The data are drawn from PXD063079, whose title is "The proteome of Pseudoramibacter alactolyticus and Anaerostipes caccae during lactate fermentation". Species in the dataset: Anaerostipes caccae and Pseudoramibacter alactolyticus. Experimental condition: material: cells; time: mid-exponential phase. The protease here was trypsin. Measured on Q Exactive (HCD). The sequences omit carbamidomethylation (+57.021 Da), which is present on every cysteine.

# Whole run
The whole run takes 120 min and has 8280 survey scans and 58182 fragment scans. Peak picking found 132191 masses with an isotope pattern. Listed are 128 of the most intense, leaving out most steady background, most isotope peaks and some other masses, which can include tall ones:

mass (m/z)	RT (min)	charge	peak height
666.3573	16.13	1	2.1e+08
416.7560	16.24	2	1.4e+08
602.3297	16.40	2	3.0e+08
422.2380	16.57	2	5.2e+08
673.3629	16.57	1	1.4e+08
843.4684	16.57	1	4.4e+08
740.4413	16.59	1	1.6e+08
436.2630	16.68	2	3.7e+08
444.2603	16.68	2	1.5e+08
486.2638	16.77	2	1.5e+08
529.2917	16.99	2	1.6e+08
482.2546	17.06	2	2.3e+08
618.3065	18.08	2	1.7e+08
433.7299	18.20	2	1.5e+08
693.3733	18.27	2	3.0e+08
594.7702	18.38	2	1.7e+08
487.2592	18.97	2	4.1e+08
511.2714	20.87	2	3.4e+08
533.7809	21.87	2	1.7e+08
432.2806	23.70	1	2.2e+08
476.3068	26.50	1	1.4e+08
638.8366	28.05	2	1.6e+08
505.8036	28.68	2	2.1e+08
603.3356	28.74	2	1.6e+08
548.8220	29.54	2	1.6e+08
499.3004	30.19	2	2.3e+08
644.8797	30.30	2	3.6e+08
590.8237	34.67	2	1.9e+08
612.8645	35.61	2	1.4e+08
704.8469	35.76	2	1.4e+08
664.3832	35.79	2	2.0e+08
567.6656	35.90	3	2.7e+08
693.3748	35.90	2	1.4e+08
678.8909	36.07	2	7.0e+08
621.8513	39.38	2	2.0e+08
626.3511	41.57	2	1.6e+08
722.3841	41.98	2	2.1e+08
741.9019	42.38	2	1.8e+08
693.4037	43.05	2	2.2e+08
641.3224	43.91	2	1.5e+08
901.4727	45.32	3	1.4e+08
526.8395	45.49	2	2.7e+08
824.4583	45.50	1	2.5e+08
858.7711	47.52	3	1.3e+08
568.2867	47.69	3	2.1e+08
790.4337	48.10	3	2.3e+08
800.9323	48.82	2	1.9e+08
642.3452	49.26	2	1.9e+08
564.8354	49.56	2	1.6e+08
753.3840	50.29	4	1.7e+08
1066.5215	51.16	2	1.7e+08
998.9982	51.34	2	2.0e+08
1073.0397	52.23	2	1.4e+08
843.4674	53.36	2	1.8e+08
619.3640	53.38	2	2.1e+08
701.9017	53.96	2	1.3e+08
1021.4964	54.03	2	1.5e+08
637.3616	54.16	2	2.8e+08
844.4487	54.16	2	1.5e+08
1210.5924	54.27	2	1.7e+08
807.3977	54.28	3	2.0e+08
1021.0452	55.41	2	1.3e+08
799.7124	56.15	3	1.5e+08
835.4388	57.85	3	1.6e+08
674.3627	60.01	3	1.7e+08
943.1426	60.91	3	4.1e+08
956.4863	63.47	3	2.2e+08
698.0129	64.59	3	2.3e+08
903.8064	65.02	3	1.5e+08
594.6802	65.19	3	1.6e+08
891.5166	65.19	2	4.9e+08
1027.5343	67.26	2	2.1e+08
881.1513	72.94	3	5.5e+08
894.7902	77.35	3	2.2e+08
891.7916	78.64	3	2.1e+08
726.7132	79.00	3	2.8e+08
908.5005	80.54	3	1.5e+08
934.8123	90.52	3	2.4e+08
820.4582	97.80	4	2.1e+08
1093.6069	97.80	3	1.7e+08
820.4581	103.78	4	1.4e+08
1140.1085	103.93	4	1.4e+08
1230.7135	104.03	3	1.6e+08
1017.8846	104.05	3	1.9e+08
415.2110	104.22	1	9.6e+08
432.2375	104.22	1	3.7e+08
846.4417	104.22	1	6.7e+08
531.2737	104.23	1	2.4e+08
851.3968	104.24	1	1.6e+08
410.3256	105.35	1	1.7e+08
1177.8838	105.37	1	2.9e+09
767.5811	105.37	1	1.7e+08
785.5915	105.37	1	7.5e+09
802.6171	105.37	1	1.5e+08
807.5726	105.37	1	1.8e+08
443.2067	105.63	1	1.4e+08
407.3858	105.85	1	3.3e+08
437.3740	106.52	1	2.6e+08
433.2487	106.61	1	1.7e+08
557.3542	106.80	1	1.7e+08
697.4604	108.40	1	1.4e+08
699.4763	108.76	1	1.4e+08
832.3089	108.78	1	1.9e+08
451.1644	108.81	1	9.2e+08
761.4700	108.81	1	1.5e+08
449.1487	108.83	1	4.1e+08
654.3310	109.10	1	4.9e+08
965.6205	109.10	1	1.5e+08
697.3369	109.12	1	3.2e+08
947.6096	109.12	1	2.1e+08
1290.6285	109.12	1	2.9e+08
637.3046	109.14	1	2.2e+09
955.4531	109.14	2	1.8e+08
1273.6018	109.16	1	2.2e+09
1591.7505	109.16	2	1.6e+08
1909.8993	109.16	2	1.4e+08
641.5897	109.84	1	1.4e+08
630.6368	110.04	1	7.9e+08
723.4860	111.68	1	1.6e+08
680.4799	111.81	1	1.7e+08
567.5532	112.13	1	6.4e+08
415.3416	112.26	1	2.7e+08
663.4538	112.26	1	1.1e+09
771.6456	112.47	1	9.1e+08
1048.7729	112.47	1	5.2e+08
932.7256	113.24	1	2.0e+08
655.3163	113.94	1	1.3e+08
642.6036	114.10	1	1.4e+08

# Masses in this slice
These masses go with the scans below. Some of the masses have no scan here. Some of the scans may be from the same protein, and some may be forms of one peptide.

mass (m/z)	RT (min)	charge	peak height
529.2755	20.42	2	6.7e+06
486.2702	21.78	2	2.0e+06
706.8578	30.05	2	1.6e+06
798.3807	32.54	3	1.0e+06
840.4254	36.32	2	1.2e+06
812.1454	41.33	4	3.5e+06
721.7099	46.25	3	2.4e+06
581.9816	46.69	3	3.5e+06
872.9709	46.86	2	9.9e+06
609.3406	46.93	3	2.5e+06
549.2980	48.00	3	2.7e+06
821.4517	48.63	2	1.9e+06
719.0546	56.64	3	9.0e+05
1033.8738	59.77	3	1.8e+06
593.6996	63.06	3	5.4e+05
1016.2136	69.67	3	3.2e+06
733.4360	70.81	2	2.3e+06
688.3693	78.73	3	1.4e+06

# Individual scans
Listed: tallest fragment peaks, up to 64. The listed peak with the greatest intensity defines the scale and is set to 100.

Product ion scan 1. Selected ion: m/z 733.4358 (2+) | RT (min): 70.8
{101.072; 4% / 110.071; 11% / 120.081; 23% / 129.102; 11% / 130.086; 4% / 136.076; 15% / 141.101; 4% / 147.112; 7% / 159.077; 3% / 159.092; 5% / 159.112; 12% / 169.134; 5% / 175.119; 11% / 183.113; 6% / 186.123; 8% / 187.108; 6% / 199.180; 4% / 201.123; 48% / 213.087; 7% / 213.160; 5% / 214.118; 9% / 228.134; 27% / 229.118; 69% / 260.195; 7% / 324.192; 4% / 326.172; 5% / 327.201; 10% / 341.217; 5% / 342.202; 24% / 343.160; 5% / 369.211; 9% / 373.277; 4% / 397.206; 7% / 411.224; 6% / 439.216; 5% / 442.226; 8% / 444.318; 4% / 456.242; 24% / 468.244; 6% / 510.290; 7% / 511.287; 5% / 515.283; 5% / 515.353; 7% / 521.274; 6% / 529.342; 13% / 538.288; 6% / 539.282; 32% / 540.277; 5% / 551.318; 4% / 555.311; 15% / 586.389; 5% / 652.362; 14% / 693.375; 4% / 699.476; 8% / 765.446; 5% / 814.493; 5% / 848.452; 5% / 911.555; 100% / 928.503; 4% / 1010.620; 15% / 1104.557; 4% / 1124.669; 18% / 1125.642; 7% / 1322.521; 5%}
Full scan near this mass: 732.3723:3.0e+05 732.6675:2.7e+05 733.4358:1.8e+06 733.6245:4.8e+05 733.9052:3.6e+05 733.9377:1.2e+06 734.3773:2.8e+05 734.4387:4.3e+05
Candidate: DLLNVPDLAAAILK (0.99)
Peak annotations:
| m/z | ion |
|---|---|
| 129.102 | y1-H2O |
| 130.086 | y1-NH3 |
| 147.112 | y1 |
| 186.123 | NV-CO internal |
| 201.123 | a2 |
| 213.087 | PD internal |
| 214.118 | NV internal |
| 228.134 | LN internal |
| 229.118 | b2 |
| 260.195 | y2 |
| 324.192 | b3-H2O |
| 326.172 | PDL internal |
| 327.201 | LNV internal |
| 341.217 | LLN internal |
| 342.202 | b3 |
| 373.277 | y3 |
| 397.206 | PDLA internal |
| 439.216 | b4-NH3 |
| 444.318 | y4 |
| 456.242 | b4 |
| 468.244 | PDLAA internal |
| 515.353 | y5 |
| 538.288 | b5-NH3 |
| 539.282 | PDLAAA internal |
| 555.311 | b5 |
| 586.389 | y6 |
| 652.362 | b6 |
| 699.476 | y7 |
| 814.493 | y8 |
| 911.555 | y9 |
| 1010.620 | y10 |
| 1124.669 | y11 |

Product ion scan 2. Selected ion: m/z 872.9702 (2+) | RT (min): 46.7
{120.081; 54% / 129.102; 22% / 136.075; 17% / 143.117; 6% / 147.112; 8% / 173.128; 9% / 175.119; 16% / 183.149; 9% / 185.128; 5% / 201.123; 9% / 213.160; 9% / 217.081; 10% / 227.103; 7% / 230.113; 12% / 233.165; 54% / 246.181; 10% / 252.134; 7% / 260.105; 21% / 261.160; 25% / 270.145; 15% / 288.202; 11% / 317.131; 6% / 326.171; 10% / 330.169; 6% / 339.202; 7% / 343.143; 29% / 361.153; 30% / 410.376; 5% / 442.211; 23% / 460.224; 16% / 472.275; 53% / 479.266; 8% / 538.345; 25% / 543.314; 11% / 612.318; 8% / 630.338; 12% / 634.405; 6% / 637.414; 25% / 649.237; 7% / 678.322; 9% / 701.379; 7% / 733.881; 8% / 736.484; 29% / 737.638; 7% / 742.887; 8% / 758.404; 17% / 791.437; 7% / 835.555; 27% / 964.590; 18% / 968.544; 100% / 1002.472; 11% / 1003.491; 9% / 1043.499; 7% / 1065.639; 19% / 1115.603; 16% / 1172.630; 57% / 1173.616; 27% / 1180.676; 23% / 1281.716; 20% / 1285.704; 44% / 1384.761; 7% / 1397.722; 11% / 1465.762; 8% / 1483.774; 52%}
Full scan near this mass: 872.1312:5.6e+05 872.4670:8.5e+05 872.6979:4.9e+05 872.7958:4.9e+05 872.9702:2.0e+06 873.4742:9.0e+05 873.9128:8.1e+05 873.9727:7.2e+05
Candidate: FLSDTDTEVVVHLIR isolated at M+1 (0.99)
Peak annotations:
| m/z | ion |
|---|---|
| 120.081 | imm F |
| 175.119 | y1 |
| 233.165 | a2 |
| 261.160 | b2 |
| 288.202 | y2 |
| 538.345 | y4 |
| 637.414 | y5 |
| 733.881 | y13-NH3^2 |
| 736.484 | y6 |
| 835.555 | y7 |
| 964.590 | y8 |
| 1065.639 | y9 |
| 1180.676 | y10 |
| 1281.716 | y11 |
| 1465.762 | y13-H2O |
| 1483.774 | y13 |

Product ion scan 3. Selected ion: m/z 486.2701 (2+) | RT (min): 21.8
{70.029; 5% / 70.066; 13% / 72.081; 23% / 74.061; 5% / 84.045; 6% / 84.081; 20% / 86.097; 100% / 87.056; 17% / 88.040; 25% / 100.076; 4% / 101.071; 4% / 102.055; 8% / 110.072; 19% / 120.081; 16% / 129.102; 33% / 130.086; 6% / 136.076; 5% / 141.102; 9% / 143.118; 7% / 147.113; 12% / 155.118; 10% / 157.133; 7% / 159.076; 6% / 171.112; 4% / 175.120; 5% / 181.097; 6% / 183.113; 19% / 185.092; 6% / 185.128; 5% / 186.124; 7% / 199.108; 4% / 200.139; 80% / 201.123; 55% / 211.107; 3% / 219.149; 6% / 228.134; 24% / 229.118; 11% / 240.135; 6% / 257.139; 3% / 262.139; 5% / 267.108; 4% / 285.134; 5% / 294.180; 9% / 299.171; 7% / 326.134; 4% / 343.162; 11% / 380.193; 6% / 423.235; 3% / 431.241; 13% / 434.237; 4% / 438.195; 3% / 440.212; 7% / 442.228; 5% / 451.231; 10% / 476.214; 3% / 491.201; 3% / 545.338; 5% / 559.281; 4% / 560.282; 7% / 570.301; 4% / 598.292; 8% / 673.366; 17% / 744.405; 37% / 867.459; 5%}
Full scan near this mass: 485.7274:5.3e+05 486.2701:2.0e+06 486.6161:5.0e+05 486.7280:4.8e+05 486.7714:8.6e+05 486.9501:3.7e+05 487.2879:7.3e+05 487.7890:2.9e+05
Candidate: NLALEHFK (0.99)
Peak annotations:
| m/z | ion |
|---|---|
| 84.045 | imm E-H2O |
| 84.081 | imm K-NH3 |
| 86.097 | imm L/I |
| 87.056 | a1 |
| 102.055 | imm E |
| 110.072 | imm H |
| 120.081 | imm F |
| 129.102 | y1-H2O |
| 130.086 | y1-NH3 |
| 147.113 | y1 |
| 157.133 | LA-CO internal |
| 185.128 | LA internal |
| 200.139 | a2 |
| 211.107 | b2-NH3 |
| 228.134 | b2 |
| 257.139 | HF-CO internal |
| 267.108 | EH internal |
| 285.134 | HF internal |
| 294.180 | y2 |
| 299.171 | b3 |
| 380.193 | LEH internal |
| 431.241 | y3 |
| 451.231 | ALEH internal |
| 560.282 | y4 |
| 673.366 | y5 |
| 744.405 | y6 |

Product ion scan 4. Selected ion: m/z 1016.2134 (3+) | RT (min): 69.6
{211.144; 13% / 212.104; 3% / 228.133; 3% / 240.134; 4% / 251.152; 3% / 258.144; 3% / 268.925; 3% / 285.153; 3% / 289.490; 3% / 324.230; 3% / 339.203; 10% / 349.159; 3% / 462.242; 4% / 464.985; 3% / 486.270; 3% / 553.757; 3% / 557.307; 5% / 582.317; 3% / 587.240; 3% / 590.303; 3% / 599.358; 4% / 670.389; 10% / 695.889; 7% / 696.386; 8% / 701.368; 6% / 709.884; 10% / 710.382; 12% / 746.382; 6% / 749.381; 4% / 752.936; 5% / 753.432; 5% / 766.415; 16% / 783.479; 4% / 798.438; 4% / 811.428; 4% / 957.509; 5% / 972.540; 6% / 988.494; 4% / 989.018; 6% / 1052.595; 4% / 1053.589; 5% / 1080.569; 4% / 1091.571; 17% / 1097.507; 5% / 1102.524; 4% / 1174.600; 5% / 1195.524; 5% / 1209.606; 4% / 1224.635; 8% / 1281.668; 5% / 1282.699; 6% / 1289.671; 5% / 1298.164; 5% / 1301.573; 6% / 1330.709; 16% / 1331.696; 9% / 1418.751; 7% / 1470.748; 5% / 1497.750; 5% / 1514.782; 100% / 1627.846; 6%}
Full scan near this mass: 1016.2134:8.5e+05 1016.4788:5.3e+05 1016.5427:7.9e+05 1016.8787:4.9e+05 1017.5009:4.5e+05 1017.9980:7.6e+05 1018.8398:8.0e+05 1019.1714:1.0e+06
Candidate: IPIQFALTWPN(deam)HLPSPAAPLDFETLTR (0.75) or IPIQFALTWPNHLPSPAAPLDFETLTR isolated at M+1 (0.15)
A deamidated peptide is hard to tell from a heavier isotope of the unmodified one.
Peak annotations under the best match:
| m/z | ion |
|---|---|
| 211.144 | b2 |
| 240.134 | PAA internal |
| 251.152 | HL internal |
| 324.230 | b3 |
| 339.203 | PIQ internal |
| 486.270 | PIQF internal |
| 557.307 | PIQFA internal |
| 599.358 | b5 |
| 670.389 | b6 |
| 701.368 | b12-H2O^2 |
| 710.382 | b12^2 |
| 749.381 | y6-NH3 |
| 766.415 | y6 |
| 783.479 | b7 |
| 989.018 | y18^2 |
| 1052.595 | b9-H2O |
| 1053.589 | b9-NH3 |
| 1091.571 | y9 |
| 1224.635 | y22^2 |
| 1282.699 | b11 |
| 1289.671 | y23-NH3^2 |
| 1298.164 | y23^2 |
| 1330.709 | y12 |
| 1418.751 | y25^2 |
| 1497.750 | y14-NH3 |
| 1514.782 | y14 |
| 1627.846 | y15 |

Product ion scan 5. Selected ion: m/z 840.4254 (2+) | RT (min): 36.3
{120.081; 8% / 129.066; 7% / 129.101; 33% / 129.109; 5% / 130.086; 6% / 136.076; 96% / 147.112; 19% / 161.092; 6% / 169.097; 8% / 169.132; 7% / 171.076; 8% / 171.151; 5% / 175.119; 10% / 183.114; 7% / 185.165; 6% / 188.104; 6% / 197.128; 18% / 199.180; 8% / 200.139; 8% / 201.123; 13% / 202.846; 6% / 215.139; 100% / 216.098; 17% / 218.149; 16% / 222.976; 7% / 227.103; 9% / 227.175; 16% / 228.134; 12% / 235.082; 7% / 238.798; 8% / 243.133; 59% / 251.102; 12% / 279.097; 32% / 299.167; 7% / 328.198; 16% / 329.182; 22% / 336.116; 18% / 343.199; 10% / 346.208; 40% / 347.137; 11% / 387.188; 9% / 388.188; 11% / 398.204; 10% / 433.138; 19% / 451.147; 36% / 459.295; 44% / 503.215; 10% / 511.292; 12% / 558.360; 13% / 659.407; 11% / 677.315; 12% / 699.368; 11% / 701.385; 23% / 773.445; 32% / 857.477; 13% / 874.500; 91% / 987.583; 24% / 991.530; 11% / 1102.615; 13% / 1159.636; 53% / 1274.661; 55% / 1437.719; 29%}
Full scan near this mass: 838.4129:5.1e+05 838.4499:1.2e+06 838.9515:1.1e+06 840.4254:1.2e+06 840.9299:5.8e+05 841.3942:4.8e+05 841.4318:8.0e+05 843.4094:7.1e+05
Candidate: ELYDGDITNTVIQAK (0.99)
Peak annotations:
| m/z | ion |
|---|---|
| 129.101 | y1-H2O |
| 130.086 | y1-NH3 |
| 136.076 | imm Y |
| 147.112 | y1 |
| 188.104 | TN-CO internal |
| 200.139 | y2-H2O |
| 201.123 | y2-NH3 |
| 215.139 | a2 |
| 216.098 | TN internal |
| 218.149 | y2 |
| 243.133 | b2 |
| 251.102 | YD-CO internal |
| 279.097 | YD internal |
| 328.198 | y3-H2O |
| 329.182 | y3-NH3 |
| 346.208 | y3 |
| 387.188 | GDIT internal |
| 388.188 | b3-H2O |
| 451.147 | YDGD internal |
| 459.295 | y4 |
| 503.215 | b4-H2O |
| 558.360 | y5 |
| 659.407 | y6 |
| 773.445 | y7 |
| 857.477 | y8-NH3 |
| 874.500 | y8 |
| 987.583 | y9 |
| 1102.615 | y10 |
| 1159.636 | y11 |
| 1274.661 | y12 |
| 1437.719 | y13 |

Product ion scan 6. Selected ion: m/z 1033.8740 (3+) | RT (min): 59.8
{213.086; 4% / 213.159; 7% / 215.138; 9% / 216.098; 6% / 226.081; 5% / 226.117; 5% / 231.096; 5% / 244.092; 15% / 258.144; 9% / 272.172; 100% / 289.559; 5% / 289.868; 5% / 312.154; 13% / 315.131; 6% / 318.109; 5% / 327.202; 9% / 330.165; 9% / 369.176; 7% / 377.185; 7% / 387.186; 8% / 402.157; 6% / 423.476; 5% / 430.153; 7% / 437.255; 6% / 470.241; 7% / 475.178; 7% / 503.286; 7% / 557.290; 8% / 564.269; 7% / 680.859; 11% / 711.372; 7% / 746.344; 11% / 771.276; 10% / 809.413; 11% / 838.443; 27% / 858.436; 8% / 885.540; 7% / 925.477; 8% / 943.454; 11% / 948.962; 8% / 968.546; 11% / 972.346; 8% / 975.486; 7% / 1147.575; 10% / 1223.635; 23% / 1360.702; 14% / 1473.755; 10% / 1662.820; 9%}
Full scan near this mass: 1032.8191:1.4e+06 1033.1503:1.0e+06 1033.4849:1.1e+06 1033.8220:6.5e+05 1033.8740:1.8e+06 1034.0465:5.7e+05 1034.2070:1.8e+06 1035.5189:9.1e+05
Candidate: unknown

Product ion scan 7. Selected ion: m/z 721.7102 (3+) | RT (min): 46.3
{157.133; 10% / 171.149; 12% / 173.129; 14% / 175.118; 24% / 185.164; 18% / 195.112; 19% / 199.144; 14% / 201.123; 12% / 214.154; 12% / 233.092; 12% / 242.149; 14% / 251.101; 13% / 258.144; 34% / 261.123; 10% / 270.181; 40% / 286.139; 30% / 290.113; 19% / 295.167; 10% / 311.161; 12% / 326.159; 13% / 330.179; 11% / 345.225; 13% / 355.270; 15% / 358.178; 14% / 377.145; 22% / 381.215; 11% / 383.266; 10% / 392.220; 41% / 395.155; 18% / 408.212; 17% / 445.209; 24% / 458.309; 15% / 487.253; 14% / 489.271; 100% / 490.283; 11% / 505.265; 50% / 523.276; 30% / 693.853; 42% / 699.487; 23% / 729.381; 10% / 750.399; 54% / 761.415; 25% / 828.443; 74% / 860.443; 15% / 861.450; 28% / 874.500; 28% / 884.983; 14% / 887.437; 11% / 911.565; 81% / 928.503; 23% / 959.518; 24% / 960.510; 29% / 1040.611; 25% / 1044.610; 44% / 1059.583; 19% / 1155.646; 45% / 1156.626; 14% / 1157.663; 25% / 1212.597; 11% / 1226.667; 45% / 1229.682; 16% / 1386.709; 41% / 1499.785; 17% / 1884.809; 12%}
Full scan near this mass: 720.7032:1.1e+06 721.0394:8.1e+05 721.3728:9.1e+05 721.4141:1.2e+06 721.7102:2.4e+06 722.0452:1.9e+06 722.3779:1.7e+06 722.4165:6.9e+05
Candidate: GSYSLGVLCADEPDKLIAVR (0.99)
Peak annotations:
| m/z | ion |
|---|---|
| 175.118 | y1 |
| 258.144 | SLG internal |
| 270.181 | LGV internal |
| 290.113 | b3-H2O |
| 345.225 | y3 |
| 355.270 | KLI internal |
| 377.145 | b4-H2O |
| 383.266 | LGVL internal |
| 395.155 | b4 |
| 458.309 | y4 |
| 693.853 | y12^2 |
| 699.487 | y6 |
| 750.399 | y13^2 |
| 828.443 | y15^2 |
| 884.983 | y16^2 |
| 911.565 | y8 |
| 928.503 | y17^2 |
| 1040.611 | y9 |
| 1155.646 | y10 |
| 1226.667 | y11 |
| 1386.709 | y12 |
| 1499.785 | y13 |

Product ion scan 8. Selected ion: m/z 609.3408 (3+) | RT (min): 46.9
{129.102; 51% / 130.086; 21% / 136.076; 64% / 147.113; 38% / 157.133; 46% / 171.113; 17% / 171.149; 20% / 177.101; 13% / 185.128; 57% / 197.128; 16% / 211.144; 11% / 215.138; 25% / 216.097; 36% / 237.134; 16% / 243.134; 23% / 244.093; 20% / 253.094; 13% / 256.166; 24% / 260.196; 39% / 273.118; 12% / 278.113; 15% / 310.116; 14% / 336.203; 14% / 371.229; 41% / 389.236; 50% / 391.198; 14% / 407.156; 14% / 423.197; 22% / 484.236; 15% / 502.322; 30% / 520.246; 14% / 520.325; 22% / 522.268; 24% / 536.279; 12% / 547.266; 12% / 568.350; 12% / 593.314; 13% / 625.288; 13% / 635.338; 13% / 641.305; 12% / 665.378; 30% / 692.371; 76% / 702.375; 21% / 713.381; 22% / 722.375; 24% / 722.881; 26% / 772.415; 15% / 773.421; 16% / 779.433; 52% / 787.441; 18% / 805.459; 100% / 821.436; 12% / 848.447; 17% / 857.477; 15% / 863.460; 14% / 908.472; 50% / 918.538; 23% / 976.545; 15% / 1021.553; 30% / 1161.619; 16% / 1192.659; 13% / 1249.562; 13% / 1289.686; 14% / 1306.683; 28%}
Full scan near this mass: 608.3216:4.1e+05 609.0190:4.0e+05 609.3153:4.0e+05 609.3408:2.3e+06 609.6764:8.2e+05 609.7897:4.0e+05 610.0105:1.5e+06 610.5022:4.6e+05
Candidate: IAVVHN(deam)GIIENYIELK (0.98)
Peak annotations:
| m/z | ion |
|---|---|
| 129.102 | y1-H2O |
| 130.086 | y1-NH3 |
| 136.076 | imm Y |
| 147.113 | y1 |
| 157.133 | a2 |
| 171.113 | AV internal |
| 185.128 | b2 |
| 215.138 | IE-CO internal |
| 216.097 | EN-CO internal |
| 237.134 | VH internal |
| 243.134 | IE internal |
| 244.093 | EN internal |
| 253.094 | HN(deam) internal |
| 260.196 | y2 |
| 278.113 | NY internal |
| 310.116 | HN(deam)G internal |
| 336.203 | VVH internal |
| 371.229 | y3-H2O |
| 389.236 | y3 |
| 391.198 | NYI internal |
| 407.156 | ENY internal |
| 423.197 | HN(deam)GI internal |
| 502.322 | y4 |
| 520.325 | b5 |
| 665.378 | y5 |
| 692.371 | b7 |
| 722.375 | y12^2 |
| 722.881 | y12^2 13C |
| 779.433 | y6 |
| 787.441 | b8-H2O |
| 805.459 | b8 |
| 821.436 | y14^2 |
| 848.447 | y15-NH3^2 |
| 908.472 | y7 |
| 918.538 | b9 |
| 1021.553 | y8 |
| 1161.619 | b11 |
| 1306.683 | y11 |

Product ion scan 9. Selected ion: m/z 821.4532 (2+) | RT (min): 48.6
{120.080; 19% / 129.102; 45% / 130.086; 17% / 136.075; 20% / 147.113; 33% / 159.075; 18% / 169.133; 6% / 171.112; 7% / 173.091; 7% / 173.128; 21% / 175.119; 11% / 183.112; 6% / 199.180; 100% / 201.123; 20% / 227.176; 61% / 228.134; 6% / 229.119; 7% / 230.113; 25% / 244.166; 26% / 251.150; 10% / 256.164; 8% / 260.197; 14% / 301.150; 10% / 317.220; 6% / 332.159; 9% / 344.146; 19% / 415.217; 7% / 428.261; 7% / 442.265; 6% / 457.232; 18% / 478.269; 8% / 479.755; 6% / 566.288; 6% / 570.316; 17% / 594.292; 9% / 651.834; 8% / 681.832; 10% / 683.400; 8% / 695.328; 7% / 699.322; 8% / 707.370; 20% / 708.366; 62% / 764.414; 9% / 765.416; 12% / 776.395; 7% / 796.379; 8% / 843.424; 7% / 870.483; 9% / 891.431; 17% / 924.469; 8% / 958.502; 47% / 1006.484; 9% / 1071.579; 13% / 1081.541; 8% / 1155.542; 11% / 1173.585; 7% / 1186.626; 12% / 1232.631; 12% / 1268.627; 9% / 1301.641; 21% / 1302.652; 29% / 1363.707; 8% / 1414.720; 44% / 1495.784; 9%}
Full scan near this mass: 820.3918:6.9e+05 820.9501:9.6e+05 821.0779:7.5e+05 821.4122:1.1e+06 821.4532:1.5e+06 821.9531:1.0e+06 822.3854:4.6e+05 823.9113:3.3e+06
Candidate: IILDDIHLTESMLK isolated at M+1 (0.99)
Peak annotations:
| m/z | ion |
|---|---|
| 129.102 | y1-H2O |
| 130.086 | y1-NH3 |
| 147.113 | y1 |
| 199.180 | a2 |
| 201.123 | LD-CO internal |
| 227.176 | b2 |
| 229.119 | LD internal |
| 251.150 | IH internal |
| 260.197 | y2 |
| 344.146 | LDD internal |
| 457.232 | ILDD internal |
| 478.269 | y4 |
| 479.755 | y8^2 |
| 570.316 | b5 |
| 683.400 | b6 |
| 708.366 | y6 |
| 764.414 | y13^2 |
| 958.502 | y8 |
| 1071.579 | y9 |
| 1186.626 | y10 |
| 1301.641 | y11 |
| 1302.652 | y11 13C |
| 1363.707 | b12-H2O |
| 1414.720 | y12 |

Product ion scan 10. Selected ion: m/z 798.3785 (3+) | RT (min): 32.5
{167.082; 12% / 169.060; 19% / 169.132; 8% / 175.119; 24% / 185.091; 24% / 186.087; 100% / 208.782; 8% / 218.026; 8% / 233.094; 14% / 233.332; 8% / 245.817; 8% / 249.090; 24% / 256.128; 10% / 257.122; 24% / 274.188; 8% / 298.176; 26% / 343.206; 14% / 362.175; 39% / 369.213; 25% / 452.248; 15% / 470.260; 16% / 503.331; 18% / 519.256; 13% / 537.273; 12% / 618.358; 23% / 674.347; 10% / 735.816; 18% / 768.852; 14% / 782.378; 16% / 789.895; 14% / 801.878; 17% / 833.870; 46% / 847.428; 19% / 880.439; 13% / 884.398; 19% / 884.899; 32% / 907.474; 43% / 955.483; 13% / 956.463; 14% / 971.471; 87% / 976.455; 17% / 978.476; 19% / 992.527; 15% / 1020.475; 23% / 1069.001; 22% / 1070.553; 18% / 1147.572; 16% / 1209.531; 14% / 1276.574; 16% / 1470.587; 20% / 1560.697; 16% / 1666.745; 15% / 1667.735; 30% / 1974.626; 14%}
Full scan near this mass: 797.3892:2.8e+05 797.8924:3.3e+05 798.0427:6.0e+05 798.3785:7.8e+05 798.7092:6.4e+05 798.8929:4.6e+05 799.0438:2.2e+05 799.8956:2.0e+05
Candidate: ANAPSLATPVM(ox)DTEMNDDKTVR isolated at M+1 (0.90) or ANAPSLATPVMDTEM(ox)NDDKTVR isolated at M+1 (0.05)
The doubt is over which residue is modified.
Peak annotations under the best match:
| m/z | ion |
|---|---|
| 169.060 | b2-NH3 |
| 175.119 | y1 |
| 186.087 | b2 |
| 256.128 | APS internal |
| 257.122 | b3 |
| 274.188 | y2 |
| 298.176 | PSL internal |
| 369.213 | APSL internal |
| 470.260 | PSLAT internal |
| 503.331 | y4 |
| 537.273 | b6-NH3 |
| 618.358 | y5 |
| 735.816 | y12^2 |
| 801.878 | y14-CH4SO^2 |
| 833.870 | y14^2 |
| 847.428 | y7 |
| 884.398 | y15^2 |
| 884.899 | y15^2 13C |
| 976.455 | y17^2 |
| 978.476 | y8 |
| 1666.745 | y14 |
| 1667.735 | y14 13C |

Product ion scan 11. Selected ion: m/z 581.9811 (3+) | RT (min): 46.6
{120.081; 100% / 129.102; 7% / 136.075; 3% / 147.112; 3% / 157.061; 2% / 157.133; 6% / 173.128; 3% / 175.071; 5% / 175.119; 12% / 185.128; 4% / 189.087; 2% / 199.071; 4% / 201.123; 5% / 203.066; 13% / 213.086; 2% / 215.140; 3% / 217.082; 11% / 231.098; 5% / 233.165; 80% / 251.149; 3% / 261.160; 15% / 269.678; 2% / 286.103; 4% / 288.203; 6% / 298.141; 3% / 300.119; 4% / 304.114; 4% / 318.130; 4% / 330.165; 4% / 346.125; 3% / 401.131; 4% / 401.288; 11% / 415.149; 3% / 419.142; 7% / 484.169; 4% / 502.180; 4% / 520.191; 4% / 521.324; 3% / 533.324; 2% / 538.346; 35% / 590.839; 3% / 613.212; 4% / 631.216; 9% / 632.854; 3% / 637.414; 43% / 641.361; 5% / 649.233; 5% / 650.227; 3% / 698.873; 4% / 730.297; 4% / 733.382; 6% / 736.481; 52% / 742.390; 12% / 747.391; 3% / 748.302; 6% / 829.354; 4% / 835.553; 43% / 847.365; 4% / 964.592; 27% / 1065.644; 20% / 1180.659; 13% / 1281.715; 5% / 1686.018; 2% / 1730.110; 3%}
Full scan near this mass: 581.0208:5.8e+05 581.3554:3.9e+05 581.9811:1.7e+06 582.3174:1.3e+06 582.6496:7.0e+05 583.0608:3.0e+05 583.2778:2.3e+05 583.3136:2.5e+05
Candidate: FLSDTDTEVVVHLIR (0.99)
Peak annotations:
| m/z | ion |
|---|---|
| 120.081 | imm F |
| 173.128 | LS-CO internal |
| 175.071 | SD-CO internal |
| 175.119 | y1 |
| 189.087 | DT-CO internal |
| 199.071 | DT-H2O internal |
| 201.123 | LS internal |
| 203.066 | SD internal |
| 213.086 | TE-H2O internal |
| 217.082 | DT internal |
| 231.098 | TE internal |
| 233.165 | a2 |
| 251.149 | HL internal |
| 261.160 | b2 |
| 269.678 | y4^2 |
| 286.103 | SDT-H2O internal |
| 288.203 | y2 |
| 300.119 | TDT-H2O internal |
| 304.114 | SDT internal |
| 318.130 | TDT internal |
| 330.165 | TEV internal |
| 346.125 | DTE internal |
| 401.288 | y3 |
| 419.142 | SDTD internal |
| 521.324 | y4-NH3 |
| 533.324 | y9^2 |
| 538.346 | y4 |
| 590.839 | y10^2 |
| 632.854 | y11-NH3^2 |
| 637.414 | y5 |
| 641.361 | y11^2 |
| 698.873 | y12^2 |
| 733.382 | y13-H2O^2 |
| 736.481 | y6 |
| 742.390 | y13^2 |
| 835.553 | y7 |
| 964.592 | y8 |
| 1065.644 | y9 |
| 1180.659 | y10 |
| 1281.715 | y11 |

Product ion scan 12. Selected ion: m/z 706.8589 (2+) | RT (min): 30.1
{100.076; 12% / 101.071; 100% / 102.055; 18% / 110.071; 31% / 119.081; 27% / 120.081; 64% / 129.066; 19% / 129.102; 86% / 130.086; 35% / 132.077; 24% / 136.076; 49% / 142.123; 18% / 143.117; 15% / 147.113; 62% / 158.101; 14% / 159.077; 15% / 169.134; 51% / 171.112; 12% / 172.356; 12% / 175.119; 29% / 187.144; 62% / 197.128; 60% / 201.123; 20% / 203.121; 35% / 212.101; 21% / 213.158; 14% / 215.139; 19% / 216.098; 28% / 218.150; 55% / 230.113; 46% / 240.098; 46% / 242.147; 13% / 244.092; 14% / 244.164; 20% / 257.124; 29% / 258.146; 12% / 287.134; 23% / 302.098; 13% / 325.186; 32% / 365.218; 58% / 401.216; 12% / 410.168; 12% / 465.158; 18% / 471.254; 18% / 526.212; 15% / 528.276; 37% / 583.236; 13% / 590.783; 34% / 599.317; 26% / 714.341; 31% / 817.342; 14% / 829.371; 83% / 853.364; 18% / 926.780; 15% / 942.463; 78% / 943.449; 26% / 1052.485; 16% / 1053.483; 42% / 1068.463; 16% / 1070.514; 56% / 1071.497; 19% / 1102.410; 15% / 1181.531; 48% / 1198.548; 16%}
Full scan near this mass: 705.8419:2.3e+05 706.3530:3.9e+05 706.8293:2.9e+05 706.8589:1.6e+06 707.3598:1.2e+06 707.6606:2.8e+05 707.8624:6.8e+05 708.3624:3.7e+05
Candidate: LTQQLDDAYFAK (0.99)
Peak annotations:
| m/z | ion |
|---|---|
| 101.071 | imm Q |
| 120.081 | imm F |
| 129.102 | y1-H2O |
| 130.086 | y1-NH3 |
| 136.076 | imm Y |
| 147.113 | y1 |
| 187.144 | a2 |
| 197.128 | b2-H2O |
| 201.123 | y2-NH3 |
| 212.101 | TQ-H2O internal |
| 215.139 | b2 |
| 218.150 | y2 |
| 230.113 | TQ internal |
| 257.124 | QQ internal |
| 302.098 | DDA internal |
| 325.186 | b3-H2O |
| 365.218 | y3 |
| 465.158 | DDAY internal |
| 471.254 | b4 |
| 528.276 | y4 |
| 590.783 | y10-H2O^2 |
| 599.317 | y5 |
| 714.341 | y6 |
| 829.371 | y7 |
| 942.463 | y8 |
| 1053.483 | y9-NH3 |
| 1070.514 | y9 |

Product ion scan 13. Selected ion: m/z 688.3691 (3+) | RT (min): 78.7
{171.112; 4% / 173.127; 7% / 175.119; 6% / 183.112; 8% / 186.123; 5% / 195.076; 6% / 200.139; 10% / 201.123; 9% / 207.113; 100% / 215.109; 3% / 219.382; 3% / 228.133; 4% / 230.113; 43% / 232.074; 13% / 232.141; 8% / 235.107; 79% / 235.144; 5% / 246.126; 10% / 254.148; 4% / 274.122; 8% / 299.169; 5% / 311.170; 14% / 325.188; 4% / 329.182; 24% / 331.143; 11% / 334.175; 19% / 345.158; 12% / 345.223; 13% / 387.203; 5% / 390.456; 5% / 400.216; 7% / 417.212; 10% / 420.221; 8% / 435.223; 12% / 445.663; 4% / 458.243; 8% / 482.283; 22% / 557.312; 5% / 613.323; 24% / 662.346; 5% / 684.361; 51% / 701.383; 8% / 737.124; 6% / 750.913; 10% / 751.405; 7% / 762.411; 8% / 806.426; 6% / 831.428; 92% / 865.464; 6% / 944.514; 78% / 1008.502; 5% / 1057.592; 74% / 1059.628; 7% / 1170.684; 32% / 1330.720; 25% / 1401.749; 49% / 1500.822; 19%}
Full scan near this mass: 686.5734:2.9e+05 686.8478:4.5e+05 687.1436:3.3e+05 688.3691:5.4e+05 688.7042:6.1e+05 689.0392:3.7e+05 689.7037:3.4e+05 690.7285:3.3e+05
Candidate: AYVTQVACILLFAMHLGR (0.99)
Peak annotations:
| m/z | ion |
|---|---|
| 171.112 | VA internal |
| 173.127 | VT-CO internal |
| 175.119 | y1 |
| 183.112 | VT-H2O internal |
| 200.139 | QV-CO internal |
| 201.123 | VT internal |
| 207.113 | a2 |
| 228.133 | QV internal |
| 230.113 | TQ internal |
| 232.074 | AC internal |
| 232.141 | y2 |
| 235.107 | b2 |
| 246.126 | CI-CO internal |
| 274.122 | CI internal |
| 299.169 | QVA internal |
| 311.170 | VTQ-H2O internal |
| 329.182 | VTQ internal |
| 331.143 | VAC internal |
| 334.175 | b3 |
| 345.158 | ACI internal |
| 345.223 | y3 |
| 387.203 | CIL internal |
| 400.216 | TQVA internal |
| 417.212 | b4-H2O |
| 435.223 | b4 |
| 458.243 | ACIL internal |
| 482.283 | y4 |
| 613.323 | y5 |
| 662.346 | b6 |
| 684.361 | y6 |
| 701.383 | y12^2 |
| 750.913 | y13^2 |
| 806.426 | y14-NH3^2 |
| 831.428 | y7 |
| 865.464 | y15^2 |
| 944.514 | y8 |
| 1057.592 | y9 |
| 1170.684 | y10 |
| 1330.720 | y11 |
| 1401.749 | y12 |
| 1500.822 | y13 |

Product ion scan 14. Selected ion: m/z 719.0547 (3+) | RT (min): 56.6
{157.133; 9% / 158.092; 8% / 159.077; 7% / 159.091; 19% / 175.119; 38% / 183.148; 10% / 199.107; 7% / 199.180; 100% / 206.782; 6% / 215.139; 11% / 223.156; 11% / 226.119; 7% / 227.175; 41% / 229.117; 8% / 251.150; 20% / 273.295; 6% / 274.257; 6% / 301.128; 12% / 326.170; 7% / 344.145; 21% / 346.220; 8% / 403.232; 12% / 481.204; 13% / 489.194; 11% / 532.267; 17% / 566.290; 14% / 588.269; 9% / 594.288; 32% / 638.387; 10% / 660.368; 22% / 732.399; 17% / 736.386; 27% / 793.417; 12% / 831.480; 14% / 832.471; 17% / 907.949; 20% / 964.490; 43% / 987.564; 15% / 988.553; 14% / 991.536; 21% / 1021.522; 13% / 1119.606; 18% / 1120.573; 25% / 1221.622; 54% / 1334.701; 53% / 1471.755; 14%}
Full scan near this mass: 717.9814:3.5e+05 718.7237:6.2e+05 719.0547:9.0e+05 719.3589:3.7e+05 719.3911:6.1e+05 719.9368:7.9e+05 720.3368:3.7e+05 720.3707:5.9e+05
Candidate: IILDDIHLTESMLKEIDR isolated at M+1 (0.99)
Peak annotations:
| m/z | ion |
|---|---|
| 158.092 | y1-NH3 |
| 175.119 | y1 |
| 199.180 | a2 |
| 215.139 | LT internal |
| 223.156 | IH-CO internal |
| 227.175 | b2 |
| 229.117 | LD internal |
| 251.150 | IH internal |
| 344.145 | LDD internal |
| 403.232 | y3 |
| 481.204 | DDIH internal |
| 532.267 | y4 |
| 660.368 | y5 |
| 736.386 | y12^2 |
| 907.949 | y15^2 |
| 964.490 | y16^2 |
| 991.536 | y8 |
| 1120.573 | y9 |
| 1221.622 | y10 |
| 1334.701 | y11 |
| 1471.755 | y12 |

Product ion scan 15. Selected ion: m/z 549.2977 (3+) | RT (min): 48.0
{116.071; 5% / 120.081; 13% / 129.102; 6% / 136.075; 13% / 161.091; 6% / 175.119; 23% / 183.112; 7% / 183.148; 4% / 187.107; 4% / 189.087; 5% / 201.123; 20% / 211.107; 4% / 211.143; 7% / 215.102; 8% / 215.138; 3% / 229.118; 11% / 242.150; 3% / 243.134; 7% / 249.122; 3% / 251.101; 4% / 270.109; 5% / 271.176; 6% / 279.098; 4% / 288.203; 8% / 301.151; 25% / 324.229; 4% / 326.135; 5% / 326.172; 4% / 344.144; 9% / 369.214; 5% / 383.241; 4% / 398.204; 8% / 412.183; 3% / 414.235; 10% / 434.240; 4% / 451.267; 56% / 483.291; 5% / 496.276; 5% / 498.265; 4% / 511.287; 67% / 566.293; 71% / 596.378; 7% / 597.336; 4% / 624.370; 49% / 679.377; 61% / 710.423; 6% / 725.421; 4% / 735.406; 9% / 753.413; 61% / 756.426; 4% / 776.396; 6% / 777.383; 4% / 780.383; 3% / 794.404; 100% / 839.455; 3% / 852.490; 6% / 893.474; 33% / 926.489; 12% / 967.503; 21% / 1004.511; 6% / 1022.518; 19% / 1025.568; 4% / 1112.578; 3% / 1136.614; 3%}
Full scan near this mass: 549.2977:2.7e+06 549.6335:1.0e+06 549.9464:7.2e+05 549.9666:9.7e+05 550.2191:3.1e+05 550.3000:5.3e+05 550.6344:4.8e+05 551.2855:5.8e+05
Candidate: KGDPLLEVDLDYLR (0.99)
Peak annotations:
| m/z | ion |
|---|---|
| 136.075 | imm Y |
| 175.119 | y1 |
| 183.148 | PL-CO internal |
| 187.107 | VD-CO internal |
| 201.123 | EV-CO internal |
| 211.107 | EV-H2O internal |
| 211.143 | PL internal |
| 215.102 | VD internal |
| 215.138 | LE-CO internal |
| 229.118 | EV internal |
| 243.134 | LE internal |
| 251.101 | DY-CO internal |
| 270.109 | GDP internal |
| 271.176 | y2-NH3 |
| 279.098 | DY internal |
| 288.203 | y2 |
| 301.151 | b3 |
| 324.229 | PLL internal |
| 326.135 | EVD-H2O internal |
| 326.172 | DPL internal |
| 344.144 | EVD internal |
| 398.204 | b4 |
| 434.240 | y3-NH3 |
| 451.267 | y3 |
| 483.291 | a5 |
| 511.287 | b5 |
| 566.293 | y4 |
| 596.378 | a6 |
| 624.370 | b6 |
| 679.377 | y5 |
| 725.421 | a7 |
| 735.406 | b7-H2O |
| 753.413 | b7 |
| 776.396 | y6-H2O |
| 777.383 | y6-NH3 |
| 794.404 | y6 |
| 852.490 | b8 |
| 893.474 | y7 |
| 967.503 | b9 |
| 1004.511 | y8-H2O |
| 1022.518 | y8 |

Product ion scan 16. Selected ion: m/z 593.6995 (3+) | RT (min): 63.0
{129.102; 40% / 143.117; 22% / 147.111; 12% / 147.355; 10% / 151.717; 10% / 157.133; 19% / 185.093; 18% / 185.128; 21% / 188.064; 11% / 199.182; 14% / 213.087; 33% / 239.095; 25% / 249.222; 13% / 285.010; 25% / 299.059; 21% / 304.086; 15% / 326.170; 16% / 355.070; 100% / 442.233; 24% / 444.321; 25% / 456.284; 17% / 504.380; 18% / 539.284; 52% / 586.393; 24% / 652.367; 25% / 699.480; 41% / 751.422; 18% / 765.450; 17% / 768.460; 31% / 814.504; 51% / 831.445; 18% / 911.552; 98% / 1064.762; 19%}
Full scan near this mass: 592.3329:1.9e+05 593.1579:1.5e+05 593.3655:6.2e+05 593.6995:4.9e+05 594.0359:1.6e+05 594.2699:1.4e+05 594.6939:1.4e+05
Candidate: LAKDLLNVPDLAAAILK isolated at M+1 (0.99)
Peak annotations:
| m/z | ion |
|---|---|
| 129.102 | y1-H2O |
| 147.111 | y1 |
| 157.133 | a2 |
| 185.128 | b2 |
| 326.170 | PDL internal |
| 444.321 | y4 |
| 456.284 | y9^2 |
| 539.284 | PDLAAA internal |
| 586.393 | y6 |
| 699.480 | y7 |
| 751.422 | b7-NH3 |
| 768.460 | b7 |
| 814.504 | y8 |
| 911.552 | y9 |

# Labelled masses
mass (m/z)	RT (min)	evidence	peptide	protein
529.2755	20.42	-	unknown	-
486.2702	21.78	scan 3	NLALEHFK	glmS
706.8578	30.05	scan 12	LTQQLDDAYFAK	glmS
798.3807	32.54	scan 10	ANAPSLATPVM(ox)DTEMNDDKTVR isolated at M+1 (site uncertain)	PTS system, glucose-like IIB component (E6MH79)
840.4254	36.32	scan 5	ELYDGDITNTVIQAK	glmS
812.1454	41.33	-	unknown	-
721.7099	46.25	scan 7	GSYSLGVLCADEPDKLIAVR	glmS
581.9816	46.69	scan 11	FLSDTDTEVVVHLIR	glmS
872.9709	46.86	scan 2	FLSDTDTEVVVHLIR isolated at M+1	glmS
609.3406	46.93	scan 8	IAVVHN(deam)GIIENYIELK	glmS
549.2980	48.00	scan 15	KGDPLLEVDLDYLR	PTS system, glucose-like IIB component (E6MH79)
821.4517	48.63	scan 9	IILDDIHLTESMLK isolated at M+1	glmS
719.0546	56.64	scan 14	IILDDIHLTESMLKEIDR isolated at M+1	glmS
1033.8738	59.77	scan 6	unknown	-
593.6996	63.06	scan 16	LAKDLLNVPDLAAAILK isolated at M+1	glmS
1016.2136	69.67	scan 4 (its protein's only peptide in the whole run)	IPIQFALTWPN(deam)HLPSPAAPLDFETLTR (uncertain)	dxr (rests on one peptide)
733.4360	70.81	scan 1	DLLNVPDLAAAILK	glmS
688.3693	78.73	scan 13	AYVTQVACILLFAMHLGR	glmS

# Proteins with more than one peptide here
- Scans 1, 2, 3, 5, 7, 8, 9, 11, 12, 13, 14 and 16: 11 peptides of Glutamine--fructose-6-phosphate aminotransferase [isomerizing] (glmS, E6MEZ2). These scans cover residues 95-110, 120-149, 154-173, 276-293, 402-448 and 455-462 of its 607 residues.
- Scans 10 and 15: 2 peptides of PTS system, glucose-like IIB component (HMP0721_1364, E6MH79). These scans cover residues 674-709 of its 734 residues.